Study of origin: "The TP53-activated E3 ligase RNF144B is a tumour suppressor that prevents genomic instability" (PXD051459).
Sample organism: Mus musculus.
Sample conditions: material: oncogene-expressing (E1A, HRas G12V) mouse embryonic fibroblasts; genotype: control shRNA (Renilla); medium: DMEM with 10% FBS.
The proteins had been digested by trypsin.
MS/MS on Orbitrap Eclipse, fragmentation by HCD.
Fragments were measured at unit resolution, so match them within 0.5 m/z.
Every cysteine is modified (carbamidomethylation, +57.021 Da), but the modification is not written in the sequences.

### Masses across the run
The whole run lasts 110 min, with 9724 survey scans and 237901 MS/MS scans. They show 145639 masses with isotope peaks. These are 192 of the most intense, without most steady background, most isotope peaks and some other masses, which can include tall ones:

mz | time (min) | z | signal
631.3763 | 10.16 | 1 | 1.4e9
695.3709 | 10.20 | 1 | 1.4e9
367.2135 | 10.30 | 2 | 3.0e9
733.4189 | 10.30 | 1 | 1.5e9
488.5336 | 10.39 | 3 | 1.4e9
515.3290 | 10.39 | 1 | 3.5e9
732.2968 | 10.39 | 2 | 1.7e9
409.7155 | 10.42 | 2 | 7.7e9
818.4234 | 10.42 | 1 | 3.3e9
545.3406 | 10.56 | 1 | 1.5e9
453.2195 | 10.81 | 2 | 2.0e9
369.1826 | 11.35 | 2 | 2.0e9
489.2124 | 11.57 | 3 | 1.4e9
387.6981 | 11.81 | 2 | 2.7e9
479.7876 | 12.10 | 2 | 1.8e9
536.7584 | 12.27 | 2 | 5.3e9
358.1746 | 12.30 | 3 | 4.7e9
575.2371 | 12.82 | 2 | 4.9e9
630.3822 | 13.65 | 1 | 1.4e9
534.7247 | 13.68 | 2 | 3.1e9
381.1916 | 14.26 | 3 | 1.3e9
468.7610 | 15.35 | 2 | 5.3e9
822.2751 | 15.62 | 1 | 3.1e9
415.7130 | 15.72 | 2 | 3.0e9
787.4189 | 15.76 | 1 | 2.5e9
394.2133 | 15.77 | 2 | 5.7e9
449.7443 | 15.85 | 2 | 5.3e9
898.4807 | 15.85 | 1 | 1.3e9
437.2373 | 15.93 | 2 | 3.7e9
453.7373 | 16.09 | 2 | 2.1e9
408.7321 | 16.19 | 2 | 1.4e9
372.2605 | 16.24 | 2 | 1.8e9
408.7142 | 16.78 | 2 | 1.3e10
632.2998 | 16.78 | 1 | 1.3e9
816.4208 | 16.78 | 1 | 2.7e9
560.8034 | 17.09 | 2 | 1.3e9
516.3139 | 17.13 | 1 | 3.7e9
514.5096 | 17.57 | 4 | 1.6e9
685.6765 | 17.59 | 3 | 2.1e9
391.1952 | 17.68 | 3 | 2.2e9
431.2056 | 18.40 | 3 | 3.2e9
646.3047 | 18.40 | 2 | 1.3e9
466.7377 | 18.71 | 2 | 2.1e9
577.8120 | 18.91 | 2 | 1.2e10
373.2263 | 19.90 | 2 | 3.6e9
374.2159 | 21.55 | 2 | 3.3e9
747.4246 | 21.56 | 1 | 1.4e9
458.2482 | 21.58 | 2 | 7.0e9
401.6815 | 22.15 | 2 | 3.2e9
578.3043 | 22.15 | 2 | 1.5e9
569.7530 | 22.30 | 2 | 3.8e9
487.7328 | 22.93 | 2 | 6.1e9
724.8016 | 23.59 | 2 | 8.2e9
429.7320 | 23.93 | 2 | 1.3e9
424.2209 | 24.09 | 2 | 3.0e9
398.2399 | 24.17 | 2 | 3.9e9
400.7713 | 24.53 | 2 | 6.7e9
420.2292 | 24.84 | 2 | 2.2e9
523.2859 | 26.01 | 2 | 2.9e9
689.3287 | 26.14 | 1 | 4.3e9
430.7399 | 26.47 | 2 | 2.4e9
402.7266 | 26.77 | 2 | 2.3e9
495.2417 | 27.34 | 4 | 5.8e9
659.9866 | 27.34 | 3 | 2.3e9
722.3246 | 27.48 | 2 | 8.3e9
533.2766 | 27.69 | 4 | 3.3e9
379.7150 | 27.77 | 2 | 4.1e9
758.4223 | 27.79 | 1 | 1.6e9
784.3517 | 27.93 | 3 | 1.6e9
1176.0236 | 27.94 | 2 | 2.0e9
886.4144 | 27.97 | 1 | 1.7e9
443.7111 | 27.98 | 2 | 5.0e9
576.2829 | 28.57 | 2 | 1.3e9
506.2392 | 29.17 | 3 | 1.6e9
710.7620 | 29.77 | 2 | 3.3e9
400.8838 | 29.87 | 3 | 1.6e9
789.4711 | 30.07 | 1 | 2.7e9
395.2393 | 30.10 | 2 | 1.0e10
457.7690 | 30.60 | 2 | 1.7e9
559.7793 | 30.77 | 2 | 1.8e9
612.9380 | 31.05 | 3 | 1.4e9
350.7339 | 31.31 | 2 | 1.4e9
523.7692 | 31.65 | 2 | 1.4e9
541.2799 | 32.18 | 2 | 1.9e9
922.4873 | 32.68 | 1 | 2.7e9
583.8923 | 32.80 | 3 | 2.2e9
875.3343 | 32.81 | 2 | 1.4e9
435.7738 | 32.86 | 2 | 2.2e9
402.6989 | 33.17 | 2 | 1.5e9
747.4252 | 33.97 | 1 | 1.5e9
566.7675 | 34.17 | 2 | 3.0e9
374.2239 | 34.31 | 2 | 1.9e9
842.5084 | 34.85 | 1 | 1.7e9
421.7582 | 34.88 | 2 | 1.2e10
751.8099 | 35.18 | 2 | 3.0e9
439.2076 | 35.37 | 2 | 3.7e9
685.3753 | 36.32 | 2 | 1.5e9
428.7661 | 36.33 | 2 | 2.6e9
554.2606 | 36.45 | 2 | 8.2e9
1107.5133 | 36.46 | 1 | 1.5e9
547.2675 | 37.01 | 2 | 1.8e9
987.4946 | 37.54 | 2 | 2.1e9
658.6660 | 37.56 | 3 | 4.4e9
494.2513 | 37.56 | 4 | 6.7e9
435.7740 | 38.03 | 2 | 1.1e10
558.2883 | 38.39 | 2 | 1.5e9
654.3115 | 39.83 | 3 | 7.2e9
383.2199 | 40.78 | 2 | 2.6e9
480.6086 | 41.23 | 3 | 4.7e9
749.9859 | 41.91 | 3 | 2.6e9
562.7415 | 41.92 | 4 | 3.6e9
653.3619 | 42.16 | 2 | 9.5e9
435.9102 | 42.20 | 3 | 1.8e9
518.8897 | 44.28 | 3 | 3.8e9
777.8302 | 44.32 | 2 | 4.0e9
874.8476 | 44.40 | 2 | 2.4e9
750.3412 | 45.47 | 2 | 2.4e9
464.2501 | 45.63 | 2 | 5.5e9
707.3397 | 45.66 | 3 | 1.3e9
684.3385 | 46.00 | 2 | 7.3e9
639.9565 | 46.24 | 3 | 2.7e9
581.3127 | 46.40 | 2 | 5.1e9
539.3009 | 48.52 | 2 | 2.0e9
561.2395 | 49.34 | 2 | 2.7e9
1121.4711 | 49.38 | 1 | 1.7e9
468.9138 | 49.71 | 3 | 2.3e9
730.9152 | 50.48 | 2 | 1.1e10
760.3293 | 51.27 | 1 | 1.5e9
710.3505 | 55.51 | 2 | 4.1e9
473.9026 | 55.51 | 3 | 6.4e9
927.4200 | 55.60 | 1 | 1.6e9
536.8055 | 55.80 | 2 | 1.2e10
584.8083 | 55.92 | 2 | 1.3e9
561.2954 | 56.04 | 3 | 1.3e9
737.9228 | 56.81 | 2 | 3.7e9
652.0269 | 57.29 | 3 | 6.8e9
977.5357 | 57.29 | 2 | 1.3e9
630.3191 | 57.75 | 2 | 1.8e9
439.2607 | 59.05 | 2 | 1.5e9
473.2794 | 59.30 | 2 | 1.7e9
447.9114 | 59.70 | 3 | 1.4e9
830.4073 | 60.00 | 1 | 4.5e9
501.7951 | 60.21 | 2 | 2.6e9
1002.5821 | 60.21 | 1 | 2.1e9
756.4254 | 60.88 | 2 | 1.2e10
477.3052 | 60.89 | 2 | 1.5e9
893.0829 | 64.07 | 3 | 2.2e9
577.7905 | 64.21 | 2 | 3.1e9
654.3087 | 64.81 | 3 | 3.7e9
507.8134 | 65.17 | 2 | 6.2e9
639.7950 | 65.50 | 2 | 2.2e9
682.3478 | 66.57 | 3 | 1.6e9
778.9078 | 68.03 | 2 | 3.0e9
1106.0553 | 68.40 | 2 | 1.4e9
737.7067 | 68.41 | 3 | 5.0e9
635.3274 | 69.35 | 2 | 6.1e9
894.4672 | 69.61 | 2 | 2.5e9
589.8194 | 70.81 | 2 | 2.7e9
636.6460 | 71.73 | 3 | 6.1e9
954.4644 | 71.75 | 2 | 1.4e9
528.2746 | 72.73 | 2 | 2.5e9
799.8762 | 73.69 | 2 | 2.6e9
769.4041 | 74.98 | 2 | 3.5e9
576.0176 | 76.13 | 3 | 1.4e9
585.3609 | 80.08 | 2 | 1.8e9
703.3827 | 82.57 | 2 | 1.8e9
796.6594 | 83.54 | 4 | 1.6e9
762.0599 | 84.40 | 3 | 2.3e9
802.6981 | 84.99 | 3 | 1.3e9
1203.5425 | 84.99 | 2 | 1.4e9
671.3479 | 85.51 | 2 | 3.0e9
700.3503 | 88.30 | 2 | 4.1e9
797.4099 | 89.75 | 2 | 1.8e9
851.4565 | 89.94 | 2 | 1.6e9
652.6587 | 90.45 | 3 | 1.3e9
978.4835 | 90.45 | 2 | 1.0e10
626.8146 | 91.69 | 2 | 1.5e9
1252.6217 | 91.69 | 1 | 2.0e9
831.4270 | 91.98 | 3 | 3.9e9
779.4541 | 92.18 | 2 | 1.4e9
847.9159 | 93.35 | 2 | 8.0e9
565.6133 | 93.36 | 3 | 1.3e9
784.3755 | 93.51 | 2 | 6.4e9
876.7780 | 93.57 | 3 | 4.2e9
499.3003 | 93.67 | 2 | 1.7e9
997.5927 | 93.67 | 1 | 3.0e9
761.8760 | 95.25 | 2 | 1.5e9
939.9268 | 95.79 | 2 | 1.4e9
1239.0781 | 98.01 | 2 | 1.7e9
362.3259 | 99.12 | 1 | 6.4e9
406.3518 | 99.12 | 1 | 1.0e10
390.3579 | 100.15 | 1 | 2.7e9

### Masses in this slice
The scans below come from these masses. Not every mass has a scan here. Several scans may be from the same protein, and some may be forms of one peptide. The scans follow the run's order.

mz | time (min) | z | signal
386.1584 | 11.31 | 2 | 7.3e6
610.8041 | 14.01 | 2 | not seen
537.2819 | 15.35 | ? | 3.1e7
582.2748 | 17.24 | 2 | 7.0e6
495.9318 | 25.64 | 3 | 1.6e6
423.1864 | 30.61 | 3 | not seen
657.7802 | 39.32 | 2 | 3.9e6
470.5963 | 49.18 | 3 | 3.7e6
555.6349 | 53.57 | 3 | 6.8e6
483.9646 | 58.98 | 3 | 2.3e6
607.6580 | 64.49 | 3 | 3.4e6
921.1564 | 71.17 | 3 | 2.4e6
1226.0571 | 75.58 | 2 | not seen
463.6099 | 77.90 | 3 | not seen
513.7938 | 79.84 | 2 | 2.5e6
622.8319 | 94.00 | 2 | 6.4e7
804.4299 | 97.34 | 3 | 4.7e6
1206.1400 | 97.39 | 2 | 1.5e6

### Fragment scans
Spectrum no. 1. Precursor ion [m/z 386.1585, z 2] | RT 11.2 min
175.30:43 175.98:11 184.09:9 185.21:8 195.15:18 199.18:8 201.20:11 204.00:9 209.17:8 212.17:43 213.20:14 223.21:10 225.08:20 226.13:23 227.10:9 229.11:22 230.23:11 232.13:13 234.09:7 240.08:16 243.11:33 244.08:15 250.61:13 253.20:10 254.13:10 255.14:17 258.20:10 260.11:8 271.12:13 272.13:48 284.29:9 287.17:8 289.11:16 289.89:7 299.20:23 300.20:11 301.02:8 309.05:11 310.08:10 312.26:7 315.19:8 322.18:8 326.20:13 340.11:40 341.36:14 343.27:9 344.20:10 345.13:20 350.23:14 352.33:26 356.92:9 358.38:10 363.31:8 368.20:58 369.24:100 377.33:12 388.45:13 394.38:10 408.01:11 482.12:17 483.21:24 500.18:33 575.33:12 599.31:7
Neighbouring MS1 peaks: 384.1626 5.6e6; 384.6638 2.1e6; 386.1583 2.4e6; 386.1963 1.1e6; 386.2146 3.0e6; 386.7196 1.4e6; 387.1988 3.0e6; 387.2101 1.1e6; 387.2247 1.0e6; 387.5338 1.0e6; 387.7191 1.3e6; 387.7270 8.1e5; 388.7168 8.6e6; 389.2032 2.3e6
Likeliest peptide: DGVCPSH
Estimated probability: 0.95
Assignments: 243.11 (y2 +SH), 340.11 (y3 +P), 500.18 (y4 +C), 599.31 (y5 +V), 272.13 (b3 +DGV), 322.18 (y3-H2O), 254.13 (b3-H2O), 377.33 (parent-H2O^2+)

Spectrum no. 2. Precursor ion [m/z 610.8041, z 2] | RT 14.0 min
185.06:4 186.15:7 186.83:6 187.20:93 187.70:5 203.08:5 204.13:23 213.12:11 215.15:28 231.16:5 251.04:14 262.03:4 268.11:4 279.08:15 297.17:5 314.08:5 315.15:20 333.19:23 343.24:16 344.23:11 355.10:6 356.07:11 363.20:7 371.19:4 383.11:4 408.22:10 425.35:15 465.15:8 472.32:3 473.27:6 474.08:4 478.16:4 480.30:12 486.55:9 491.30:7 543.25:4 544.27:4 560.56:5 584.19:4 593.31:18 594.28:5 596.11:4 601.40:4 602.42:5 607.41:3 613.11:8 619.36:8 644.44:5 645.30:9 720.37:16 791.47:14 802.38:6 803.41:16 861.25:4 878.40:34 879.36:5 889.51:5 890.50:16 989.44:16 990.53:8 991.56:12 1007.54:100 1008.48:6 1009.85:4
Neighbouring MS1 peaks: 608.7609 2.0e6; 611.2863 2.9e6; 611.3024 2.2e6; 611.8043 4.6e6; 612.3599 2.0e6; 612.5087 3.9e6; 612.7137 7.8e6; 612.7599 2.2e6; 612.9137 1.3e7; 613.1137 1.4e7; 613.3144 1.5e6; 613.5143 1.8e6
Likeliest peptide: ETTSGTTAEPVK
Estimated probability: 0.90
Assignments: 343.24 (y3 +PVK), 472.32 (y4 +E), 543.25 (y5 +A), 644.44 (y6 +T), 802.38 (y8 +GT), 889.51 (y9 +S), 231.16 (b2 +ET), 878.40 (b9), 213.12 (b2-H2O), 314.08 (b3-H2O), 203.08 (a2), 879.36 (b9 M+1)

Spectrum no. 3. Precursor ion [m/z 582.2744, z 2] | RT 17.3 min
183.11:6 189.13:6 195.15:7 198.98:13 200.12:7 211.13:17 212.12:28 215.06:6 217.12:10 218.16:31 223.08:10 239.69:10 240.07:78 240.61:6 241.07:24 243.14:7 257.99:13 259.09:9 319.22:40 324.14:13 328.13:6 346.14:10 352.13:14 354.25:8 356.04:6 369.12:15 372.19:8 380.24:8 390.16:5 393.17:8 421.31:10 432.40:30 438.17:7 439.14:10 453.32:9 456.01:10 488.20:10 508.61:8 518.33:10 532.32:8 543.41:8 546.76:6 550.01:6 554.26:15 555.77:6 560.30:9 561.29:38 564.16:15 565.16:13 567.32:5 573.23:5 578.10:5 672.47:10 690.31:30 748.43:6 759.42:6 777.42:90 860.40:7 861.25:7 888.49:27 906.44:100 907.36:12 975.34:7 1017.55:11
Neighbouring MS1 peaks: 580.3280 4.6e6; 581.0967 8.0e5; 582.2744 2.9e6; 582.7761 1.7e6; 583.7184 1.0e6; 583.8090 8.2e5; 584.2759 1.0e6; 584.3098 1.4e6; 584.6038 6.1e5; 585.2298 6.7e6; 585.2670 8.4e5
Likeliest peptide: EQESEELTAK
Estimated probability: 0.99
Assignments: 218.16 (y2 +AK), 319.22 (y3 +T), 432.40 (y4 +L), 561.29 (y5 +E), 690.31 (y6 +E), 777.42 (y7 +S), 906.44 (y8 +E), 257.99 (b2 +EQ), 1017.55 (b9), 543.41 (y5-H2O), 672.47 (y6-H2O), 759.42 (y7-H2O), 888.49 (y8-H2O), 240.07 (b2-H2O), 369.12 (b3-H2O), 456.01 (b4-H2O), 907.36 (y8 M+1)

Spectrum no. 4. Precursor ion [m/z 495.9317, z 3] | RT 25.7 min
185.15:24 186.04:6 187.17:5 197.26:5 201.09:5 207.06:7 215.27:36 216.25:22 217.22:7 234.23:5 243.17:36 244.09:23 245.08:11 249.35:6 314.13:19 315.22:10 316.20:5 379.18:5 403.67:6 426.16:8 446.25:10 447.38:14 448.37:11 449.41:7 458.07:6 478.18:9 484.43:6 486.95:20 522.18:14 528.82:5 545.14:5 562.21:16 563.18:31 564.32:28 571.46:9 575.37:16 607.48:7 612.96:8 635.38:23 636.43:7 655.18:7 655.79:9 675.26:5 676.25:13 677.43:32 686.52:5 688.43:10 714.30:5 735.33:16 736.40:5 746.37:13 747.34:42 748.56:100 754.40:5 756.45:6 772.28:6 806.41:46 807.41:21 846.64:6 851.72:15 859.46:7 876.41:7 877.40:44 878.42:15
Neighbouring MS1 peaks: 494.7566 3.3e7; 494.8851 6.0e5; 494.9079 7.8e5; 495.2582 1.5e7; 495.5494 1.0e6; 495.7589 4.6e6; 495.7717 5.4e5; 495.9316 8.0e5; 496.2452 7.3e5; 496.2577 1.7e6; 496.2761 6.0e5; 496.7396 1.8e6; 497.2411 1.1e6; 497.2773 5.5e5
Likeliest peptide: FTSLDAHKGVAPSR
Estimated probability: 0.35
Lower-ranked matches: FTSIDAHKGVAPSR (0.35); RDSYLPVGSHNLK (0.05)
Assignments (best match): 851.72 (y8), 249.35 (b2 +FT), 635.38 (b6), 772.28 (b7 +H), 528.82 (b10^2+ +KGV), 612.96 (b12^2+ +AP), 754.40 (b7-H2O), 636.43 (b6 M+1)

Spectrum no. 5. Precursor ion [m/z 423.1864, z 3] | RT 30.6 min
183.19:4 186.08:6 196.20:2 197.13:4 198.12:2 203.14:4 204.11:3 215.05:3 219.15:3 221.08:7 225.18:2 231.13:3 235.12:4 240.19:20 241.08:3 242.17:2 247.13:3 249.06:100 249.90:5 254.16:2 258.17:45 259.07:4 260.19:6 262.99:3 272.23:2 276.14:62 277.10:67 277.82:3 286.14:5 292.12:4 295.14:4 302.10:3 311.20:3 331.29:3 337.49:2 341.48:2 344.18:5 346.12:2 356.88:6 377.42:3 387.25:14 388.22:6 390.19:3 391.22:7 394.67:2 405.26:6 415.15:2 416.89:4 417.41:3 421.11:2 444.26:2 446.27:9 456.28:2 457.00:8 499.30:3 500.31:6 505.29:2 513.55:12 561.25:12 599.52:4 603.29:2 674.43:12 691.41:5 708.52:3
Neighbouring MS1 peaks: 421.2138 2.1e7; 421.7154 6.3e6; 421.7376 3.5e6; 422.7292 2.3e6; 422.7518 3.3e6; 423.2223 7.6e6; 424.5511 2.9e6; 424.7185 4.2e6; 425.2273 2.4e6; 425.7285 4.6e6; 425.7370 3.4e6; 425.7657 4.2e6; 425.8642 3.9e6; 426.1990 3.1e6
Likeliest peptide: none found

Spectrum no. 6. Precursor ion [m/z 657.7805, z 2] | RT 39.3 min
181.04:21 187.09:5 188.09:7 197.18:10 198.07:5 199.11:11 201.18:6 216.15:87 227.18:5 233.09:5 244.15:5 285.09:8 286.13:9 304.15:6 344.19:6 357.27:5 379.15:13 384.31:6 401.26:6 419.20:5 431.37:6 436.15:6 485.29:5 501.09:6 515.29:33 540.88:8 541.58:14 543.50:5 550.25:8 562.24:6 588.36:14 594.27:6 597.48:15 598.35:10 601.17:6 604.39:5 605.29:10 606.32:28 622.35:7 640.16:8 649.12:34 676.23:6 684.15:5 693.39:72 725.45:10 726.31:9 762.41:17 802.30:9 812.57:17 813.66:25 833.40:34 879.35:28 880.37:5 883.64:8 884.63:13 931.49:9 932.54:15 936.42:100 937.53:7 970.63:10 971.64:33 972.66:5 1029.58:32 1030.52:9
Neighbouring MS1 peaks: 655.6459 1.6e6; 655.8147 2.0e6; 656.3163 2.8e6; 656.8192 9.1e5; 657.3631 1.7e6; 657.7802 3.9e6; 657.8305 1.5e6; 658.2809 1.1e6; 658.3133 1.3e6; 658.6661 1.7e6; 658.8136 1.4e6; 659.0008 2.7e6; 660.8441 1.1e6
Likeliest peptide: [Gln->pyro-Glu]-QSSGASSSSFSSGR
Estimated probability: 0.95
Assignments: 640.16 (y6), 1029.58 (y11), 515.29 (y11^2+), 199.11 (b2 +[Gln->pyro-Glu]-QS), 286.13 (b3 +S), 588.36 (b7), 762.41 (b9 +SS), 622.35 (y6-H2O), 181.04 (b2-H2O), 649.12 (parent-H2O^2+), 1030.52 (y11 M+1)

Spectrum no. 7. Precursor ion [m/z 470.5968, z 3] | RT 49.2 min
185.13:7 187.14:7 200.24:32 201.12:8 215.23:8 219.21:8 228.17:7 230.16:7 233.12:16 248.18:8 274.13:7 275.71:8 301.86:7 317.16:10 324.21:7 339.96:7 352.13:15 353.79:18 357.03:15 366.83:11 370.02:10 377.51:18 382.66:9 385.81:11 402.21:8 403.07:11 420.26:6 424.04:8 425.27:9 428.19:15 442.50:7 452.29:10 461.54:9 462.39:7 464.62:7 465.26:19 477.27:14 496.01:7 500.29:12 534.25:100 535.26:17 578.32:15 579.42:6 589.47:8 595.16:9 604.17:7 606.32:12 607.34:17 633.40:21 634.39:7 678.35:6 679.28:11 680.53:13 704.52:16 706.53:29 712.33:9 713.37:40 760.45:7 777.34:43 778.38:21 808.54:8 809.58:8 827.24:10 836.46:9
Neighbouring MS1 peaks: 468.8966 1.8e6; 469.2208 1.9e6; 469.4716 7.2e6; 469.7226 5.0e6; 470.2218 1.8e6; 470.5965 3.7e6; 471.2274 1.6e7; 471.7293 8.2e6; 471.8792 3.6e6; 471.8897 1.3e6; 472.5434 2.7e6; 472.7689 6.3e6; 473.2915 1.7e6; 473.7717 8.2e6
Likeliest peptide: DVHLLQAVGGATTK
Estimated probability: 0.99
Assignments: 248.18 (y2 +TK), 420.26 (y4 +AT), 477.27 (y5 +G), 534.25 (y6 +G), 633.40 (y7 +V), 317.16 (y7^2+), 704.52 (y8 +A), 215.23 (b2 +DV), 352.13 (b3 +H), 465.26 (b4 +L), 233.12 (b4^2+), 578.32 (b5 +L), 706.53 (b6 +Q), 353.79 (b6^2+), 777.34 (b7 +A), 496.01 (b10^2+ +VGG), 230.16 (y2-H2O), 402.21 (y4-H2O), 589.47 (y12-H2O^2+), 760.45 (b7-NH3), 187.14 (a2), 324.21 (a3), 678.35 (a6), 535.26 (y6 M+1), 579.42 (b5 M+1), 634.39 (y7 M+1), 778.38 (b7 M+1)

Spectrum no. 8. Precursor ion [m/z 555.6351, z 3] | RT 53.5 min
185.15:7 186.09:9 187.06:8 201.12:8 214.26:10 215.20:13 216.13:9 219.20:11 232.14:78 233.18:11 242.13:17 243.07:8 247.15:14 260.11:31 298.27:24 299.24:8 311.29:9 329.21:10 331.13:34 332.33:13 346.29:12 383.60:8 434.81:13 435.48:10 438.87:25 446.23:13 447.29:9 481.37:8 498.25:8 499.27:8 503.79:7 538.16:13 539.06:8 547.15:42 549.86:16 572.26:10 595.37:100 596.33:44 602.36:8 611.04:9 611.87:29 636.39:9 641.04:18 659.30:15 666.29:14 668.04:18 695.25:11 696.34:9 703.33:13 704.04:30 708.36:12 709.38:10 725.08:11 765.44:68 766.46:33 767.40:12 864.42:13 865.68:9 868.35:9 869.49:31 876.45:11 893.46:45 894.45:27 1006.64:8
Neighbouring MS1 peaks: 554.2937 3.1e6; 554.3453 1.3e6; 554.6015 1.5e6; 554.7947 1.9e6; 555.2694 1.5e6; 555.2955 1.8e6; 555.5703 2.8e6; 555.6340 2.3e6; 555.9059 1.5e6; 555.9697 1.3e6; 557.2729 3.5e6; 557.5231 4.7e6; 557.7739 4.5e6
Likeliest peptide: CVALGASIQGLPSHVR
Estimated probability: 0.99
Assignments: 498.25 (y4), 595.37 (y5 +P), 298.27 (y5^2+), 708.36 (y6 +L), 765.44 (y7 +G), 893.46 (y8 +Q), 1006.64 (y9 +I), 503.79 (y9^2+), 547.15 (y10^2+ +S), 668.04 (y13^2+ +LGA), 703.33 (y14^2+ +A), 260.11 (b2 +CV), 331.13 (b3 +A), 572.26 (b6 +LGA), 659.30 (b7 +S), 481.37 (y4-NH3), 876.45 (y8-NH3), 242.13 (b2-H2O), 232.14 (a2), 549.86 (parent-H2O^3+), 596.33 (y5 M+1), 766.46 (y7 M+1), 894.45 (y8 M+1)

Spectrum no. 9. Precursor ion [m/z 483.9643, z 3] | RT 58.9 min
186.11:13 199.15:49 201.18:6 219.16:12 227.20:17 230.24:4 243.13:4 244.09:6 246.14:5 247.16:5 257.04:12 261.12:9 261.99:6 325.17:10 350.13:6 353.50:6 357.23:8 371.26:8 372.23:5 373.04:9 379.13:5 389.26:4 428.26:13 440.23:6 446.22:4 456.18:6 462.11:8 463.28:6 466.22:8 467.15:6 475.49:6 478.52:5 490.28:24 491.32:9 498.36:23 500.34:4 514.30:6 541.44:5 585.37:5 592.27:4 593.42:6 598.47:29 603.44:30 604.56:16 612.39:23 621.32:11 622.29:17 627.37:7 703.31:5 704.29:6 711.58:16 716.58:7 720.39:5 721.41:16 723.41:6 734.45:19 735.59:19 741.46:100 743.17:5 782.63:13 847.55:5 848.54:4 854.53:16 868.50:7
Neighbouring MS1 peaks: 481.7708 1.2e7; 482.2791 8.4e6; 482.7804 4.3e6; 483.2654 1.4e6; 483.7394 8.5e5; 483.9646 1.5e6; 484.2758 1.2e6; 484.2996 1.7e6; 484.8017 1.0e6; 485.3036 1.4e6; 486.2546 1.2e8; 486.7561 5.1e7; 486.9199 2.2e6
Likeliest peptide: LVHLSALIITQNK
Estimated probability: 0.99
Assignments: 261.12 (y2 +NK), 389.26 (y3 +Q), 490.28 (y4 +T), 603.44 (y5 +I), 621.32 (b6), 734.45 (b7 +L), 847.55 (b8 +I), 243.13 (y2-H2O), 244.09 (y2-NH3), 585.37 (y5-H2O), 491.32 (y4 M+1), 604.56 (y5 M+1)

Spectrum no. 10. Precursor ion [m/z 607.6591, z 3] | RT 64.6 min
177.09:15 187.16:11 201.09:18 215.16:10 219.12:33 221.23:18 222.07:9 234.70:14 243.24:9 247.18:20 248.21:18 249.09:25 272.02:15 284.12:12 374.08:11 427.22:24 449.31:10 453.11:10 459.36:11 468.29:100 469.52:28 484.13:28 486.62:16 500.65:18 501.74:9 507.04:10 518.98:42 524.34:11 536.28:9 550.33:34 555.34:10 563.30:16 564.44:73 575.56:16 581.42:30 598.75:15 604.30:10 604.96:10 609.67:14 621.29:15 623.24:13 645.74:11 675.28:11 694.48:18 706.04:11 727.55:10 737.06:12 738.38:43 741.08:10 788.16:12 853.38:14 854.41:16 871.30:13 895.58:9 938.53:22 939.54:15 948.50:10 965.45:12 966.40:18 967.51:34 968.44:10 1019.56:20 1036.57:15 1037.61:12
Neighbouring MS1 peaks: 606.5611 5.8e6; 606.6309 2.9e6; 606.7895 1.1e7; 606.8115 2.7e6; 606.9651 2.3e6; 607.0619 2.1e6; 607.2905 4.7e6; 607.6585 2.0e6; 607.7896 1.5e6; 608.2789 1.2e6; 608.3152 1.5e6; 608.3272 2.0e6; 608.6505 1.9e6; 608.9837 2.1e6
Likeliest peptide: VFFHHGELCIIPVPR
Estimated probability: 0.99
Assignments: 468.29 (y4), 234.70 (y4^2+), 581.42 (y5 +I), 694.48 (y6 +I), 788.16 (y13^2+), 247.18 (b2 +VF), 564.44 (b9^2+), 621.29 (b10^2+ +I), 219.12 (a2), 854.41 (b7 or y7), 967.51 (b8 or y8)

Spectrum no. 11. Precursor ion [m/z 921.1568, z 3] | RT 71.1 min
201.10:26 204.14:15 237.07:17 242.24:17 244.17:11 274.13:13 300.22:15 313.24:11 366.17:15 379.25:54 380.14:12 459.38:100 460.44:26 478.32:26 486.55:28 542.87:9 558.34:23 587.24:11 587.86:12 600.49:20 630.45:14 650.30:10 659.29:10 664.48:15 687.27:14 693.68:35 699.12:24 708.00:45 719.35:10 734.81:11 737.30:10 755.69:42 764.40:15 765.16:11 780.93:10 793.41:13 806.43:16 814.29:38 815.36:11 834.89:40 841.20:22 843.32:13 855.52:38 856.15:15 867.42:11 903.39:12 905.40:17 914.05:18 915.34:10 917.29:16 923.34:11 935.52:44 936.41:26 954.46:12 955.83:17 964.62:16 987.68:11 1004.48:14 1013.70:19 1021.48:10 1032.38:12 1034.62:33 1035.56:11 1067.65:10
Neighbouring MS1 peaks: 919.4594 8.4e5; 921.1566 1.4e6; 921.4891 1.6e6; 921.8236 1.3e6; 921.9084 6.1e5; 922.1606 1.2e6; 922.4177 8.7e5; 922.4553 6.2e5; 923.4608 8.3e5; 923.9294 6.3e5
Likeliest peptide: LQHVSTAPHLDQSIVTVTFEVPGSAK
Estimated probability: 0.99
Assignments: 459.38 (y5), 558.34 (y6 +V), 935.52 (y9 +TFE), 1034.62 (y10 +V), 242.24 (b2 +LQ), 379.25 (b3 +H), 478.32 (b4 +V), 486.55 (b9^2+), 542.87 (b10^2+ +L), 600.49 (b11^2+ +D), 664.48 (b12^2+ +Q), 708.00 (b13^2+ +S), 764.40 (b14^2+ +I), 814.29 (b15^2+ +V), 914.05 (b17^2+ +TV), 1067.65 (b10-NH3), 755.69 (b14-H2O^2+), 855.52 (b16-H2O^2+), 964.62 (y18^2+ or b18^2+), 915.34 (parent-H2O^3+), 380.14 (b3 M+1), 460.44 (y5 M+1), 936.41 (y9 M+1), 1035.56 (y10 M+1)

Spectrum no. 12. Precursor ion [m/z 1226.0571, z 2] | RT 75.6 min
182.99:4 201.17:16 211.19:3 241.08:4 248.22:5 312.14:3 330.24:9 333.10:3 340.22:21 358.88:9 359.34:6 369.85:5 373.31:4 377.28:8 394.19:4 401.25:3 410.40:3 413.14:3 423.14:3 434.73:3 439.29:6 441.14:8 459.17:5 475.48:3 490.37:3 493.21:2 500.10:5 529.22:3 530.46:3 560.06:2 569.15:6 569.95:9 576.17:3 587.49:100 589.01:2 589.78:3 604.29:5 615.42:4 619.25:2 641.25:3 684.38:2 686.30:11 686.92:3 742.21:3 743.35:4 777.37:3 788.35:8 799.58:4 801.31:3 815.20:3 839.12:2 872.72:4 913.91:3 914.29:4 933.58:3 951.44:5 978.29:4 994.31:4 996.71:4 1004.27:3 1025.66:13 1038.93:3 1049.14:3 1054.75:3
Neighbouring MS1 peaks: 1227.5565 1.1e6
Likeliest peptide: TVEAEEEYAEDCPELVPIETK
Estimated probability: 0.99
Assignments: 248.22 (y2 +TK), 377.28 (y3 +E), 490.37 (y4 +I), 587.49 (y5 +P), 686.30 (y6 +V), 799.58 (y7 +L), 1025.66 (y9 +PE), 201.17 (b2 +TV), 330.24 (b3 +E), 401.25 (b4 +A), 788.35 (b7 +EEE), 951.44 (b8 +Y), 359.34 (y3-H2O), 312.14 (b3-H2O), 641.25 (b6-H2O), 373.31 (a4)

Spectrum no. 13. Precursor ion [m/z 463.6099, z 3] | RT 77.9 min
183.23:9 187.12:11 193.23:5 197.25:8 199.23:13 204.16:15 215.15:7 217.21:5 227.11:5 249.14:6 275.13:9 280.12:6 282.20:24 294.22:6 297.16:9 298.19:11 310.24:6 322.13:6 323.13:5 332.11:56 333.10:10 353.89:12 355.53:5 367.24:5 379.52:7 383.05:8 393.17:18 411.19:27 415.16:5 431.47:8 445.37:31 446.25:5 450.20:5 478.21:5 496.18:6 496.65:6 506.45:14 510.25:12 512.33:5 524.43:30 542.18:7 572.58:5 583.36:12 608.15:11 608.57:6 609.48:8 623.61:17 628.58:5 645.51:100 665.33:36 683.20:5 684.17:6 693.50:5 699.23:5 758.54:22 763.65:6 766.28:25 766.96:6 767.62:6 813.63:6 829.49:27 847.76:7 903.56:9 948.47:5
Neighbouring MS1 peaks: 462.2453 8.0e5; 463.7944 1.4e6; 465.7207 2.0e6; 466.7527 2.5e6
Likeliest peptide: IPVTIVTGYLGAGK
Estimated probability: 0.99
Assignments: 204.16 (y2 +GK), 275.13 (y3 +A), 332.11 (y4 +G), 445.37 (y5 +L), 608.15 (y6 +Y), 665.33 (y7 +G), 766.28 (y8 +T), 310.24 (b3 +IPV), 411.19 (b4 +T), 524.43 (b5 +I), 623.61 (b6 +V), 187.12 (y2-NH3), 393.17 (b4-H2O), 353.89 (b7-H2O^2+), 183.23 (a2), 282.20 (a3), 446.25 (y5 M+1)

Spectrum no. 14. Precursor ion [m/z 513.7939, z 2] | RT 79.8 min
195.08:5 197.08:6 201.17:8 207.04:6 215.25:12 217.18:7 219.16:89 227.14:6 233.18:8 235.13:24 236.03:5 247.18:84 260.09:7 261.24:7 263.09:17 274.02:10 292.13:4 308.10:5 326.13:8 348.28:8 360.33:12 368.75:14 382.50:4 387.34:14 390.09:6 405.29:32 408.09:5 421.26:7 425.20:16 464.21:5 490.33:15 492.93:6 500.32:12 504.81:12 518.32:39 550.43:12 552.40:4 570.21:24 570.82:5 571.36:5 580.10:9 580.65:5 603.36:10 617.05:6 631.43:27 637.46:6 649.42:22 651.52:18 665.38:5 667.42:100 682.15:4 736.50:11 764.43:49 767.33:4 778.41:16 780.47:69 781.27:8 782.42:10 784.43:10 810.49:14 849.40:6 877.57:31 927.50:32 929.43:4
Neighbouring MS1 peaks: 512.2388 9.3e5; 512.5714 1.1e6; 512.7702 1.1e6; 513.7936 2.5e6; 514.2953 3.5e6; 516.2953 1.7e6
Likeliest peptide: VFIPHGLIM
Estimated probability: 0.99
Assignments: 263.09 (y2 +IM), 570.21 (y5 +HGL), 667.42 (y6 +P), 780.47 (y7 +I), 927.50 (y8 +F), 247.18 (b2 +VF), 360.33 (b3 +I), 651.52 (b6 +PHG), 764.43 (b7 +L), 877.57 (b8 +I), 649.42 (y6-H2O), 219.16 (a2), 736.50 (a7), 504.81 (parent-H2O^2+)

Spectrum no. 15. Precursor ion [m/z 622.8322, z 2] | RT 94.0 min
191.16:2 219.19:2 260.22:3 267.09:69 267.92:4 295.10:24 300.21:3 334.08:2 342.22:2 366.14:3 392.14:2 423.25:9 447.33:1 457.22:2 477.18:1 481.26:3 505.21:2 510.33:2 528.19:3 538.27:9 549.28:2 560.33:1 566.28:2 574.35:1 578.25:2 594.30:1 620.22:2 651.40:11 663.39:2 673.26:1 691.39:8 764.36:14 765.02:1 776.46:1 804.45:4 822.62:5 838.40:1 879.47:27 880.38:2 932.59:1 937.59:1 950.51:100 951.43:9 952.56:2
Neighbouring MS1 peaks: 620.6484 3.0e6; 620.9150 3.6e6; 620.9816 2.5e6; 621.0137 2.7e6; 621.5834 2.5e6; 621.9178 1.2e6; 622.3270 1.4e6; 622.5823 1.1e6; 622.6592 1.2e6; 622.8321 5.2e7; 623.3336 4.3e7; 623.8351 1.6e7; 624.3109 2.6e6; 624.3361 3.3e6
Likeliest peptide: FFADLLDYIK
Estimated probability: 0.99
Assignments: 260.22 (y2 +IK), 423.25 (y3 +Y), 538.27 (y4 +D), 651.40 (y5 +L), 764.36 (y6 +L), 879.47 (y7 +D), 950.51 (y8 +A), 549.28 (y9^2+ +F), 295.10 (b2 +FF), 366.14 (b3 +A), 481.26 (b4 +D), 594.30 (b5 +L), 804.45 (b7-H2O), 267.09 (a2), 880.38 (y7 M+1), 951.43 (y8 M+1)

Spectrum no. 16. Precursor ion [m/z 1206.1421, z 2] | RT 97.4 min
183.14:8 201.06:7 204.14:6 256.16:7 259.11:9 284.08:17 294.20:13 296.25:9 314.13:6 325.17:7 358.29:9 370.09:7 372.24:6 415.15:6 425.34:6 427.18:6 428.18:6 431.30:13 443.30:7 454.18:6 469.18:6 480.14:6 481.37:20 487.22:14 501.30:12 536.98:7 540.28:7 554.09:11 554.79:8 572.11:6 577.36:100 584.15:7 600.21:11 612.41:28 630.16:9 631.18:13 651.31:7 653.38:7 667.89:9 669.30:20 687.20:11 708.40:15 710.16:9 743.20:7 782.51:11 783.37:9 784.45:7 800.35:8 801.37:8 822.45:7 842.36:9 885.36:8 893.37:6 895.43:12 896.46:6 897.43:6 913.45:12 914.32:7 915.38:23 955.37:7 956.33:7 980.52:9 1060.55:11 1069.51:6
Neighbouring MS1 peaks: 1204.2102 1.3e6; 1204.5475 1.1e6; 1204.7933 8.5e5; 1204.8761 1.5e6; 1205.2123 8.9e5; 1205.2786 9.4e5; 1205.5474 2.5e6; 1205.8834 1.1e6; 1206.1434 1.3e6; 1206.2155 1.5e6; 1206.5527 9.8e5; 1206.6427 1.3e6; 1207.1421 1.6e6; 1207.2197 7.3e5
Likeliest peptide: EVEEISLLLPQVEECVLNLGK
Estimated probability: 0.90
Assignments: 204.14 (y2 +GK), 431.30 (y4 +NL), 487.22 (b4), 600.21 (b5 +I), 687.20 (b6 +S), 800.35 (b7 +L), 913.45 (b8 +L), 915.38 (y8-NH3), 469.18 (b4-H2O), 669.30 (b6-H2O), 782.51 (b7-H2O), 895.43 (b8-H2O), 201.06 (a2), 914.32 (b8 M+1)

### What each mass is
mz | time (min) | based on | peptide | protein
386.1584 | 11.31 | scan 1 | DGVCPSH | Zng1
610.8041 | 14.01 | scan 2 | ETTSGTTAEPVK | Cdk12
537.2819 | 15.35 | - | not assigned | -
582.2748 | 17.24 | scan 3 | EQESEELTAK | Spc25
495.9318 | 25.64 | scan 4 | FTSLDAHKGVAPSR (only a guess) | Vrk1 (or a close relative), if the peptide is right
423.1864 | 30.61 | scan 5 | not assigned | -
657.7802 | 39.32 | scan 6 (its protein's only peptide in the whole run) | [Gln->pyro-Glu]-QSSGASSSSFSSGR | D1Pas1 (rests on one peptide)
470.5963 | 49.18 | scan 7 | DVHLLQAVGGATTK | Ctc1
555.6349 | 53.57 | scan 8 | CVALGASIQGLPSHVR | Plin3
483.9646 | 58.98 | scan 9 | LVHLSALIITQNK | Ctc1
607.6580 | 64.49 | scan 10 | VFFHHGELCIIPVPR | Ecd
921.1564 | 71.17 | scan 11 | LQHVSTAPHLDQSIVTVTFEVPGSAK | Zng1
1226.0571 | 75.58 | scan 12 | TVEAEEEYAEDCPELVPIETK | Zng1
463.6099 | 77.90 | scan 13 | IPVTIVTGYLGAGK | Zng1
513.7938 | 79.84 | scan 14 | VFIPHGLIM | Hprt1
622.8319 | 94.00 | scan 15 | FFADLLDYIK | Hprt1
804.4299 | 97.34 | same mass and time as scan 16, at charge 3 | EVEEISLLLPQVEECVLNLGK | Nop56
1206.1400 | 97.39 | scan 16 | EVEEISLLLPQVEECVLNLGK | Nop56

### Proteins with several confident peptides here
- Scans 1, 11, 12 and 13: 4 peptides of Zinc-regulated GTPase metalloprotein activator 1 (Zng1, Q8VEH6). These scans cover residues 7-27, 40-53, 258-283 and 387-393 of its 393 residues.
- Scans 7 and 9: 2 peptides of CST complex subunit CTC1 (Ctc1, Q5SUQ9). These scans cover residues 230-242 and 403-416 of its 1212 residues.
- Scans 14 and 15: 2 peptides of Hypoxanthine-guanine phosphoribosyltransferase (Hprt1, P00493). These scans cover residues 35-43 and 74-83 of its 218 residues.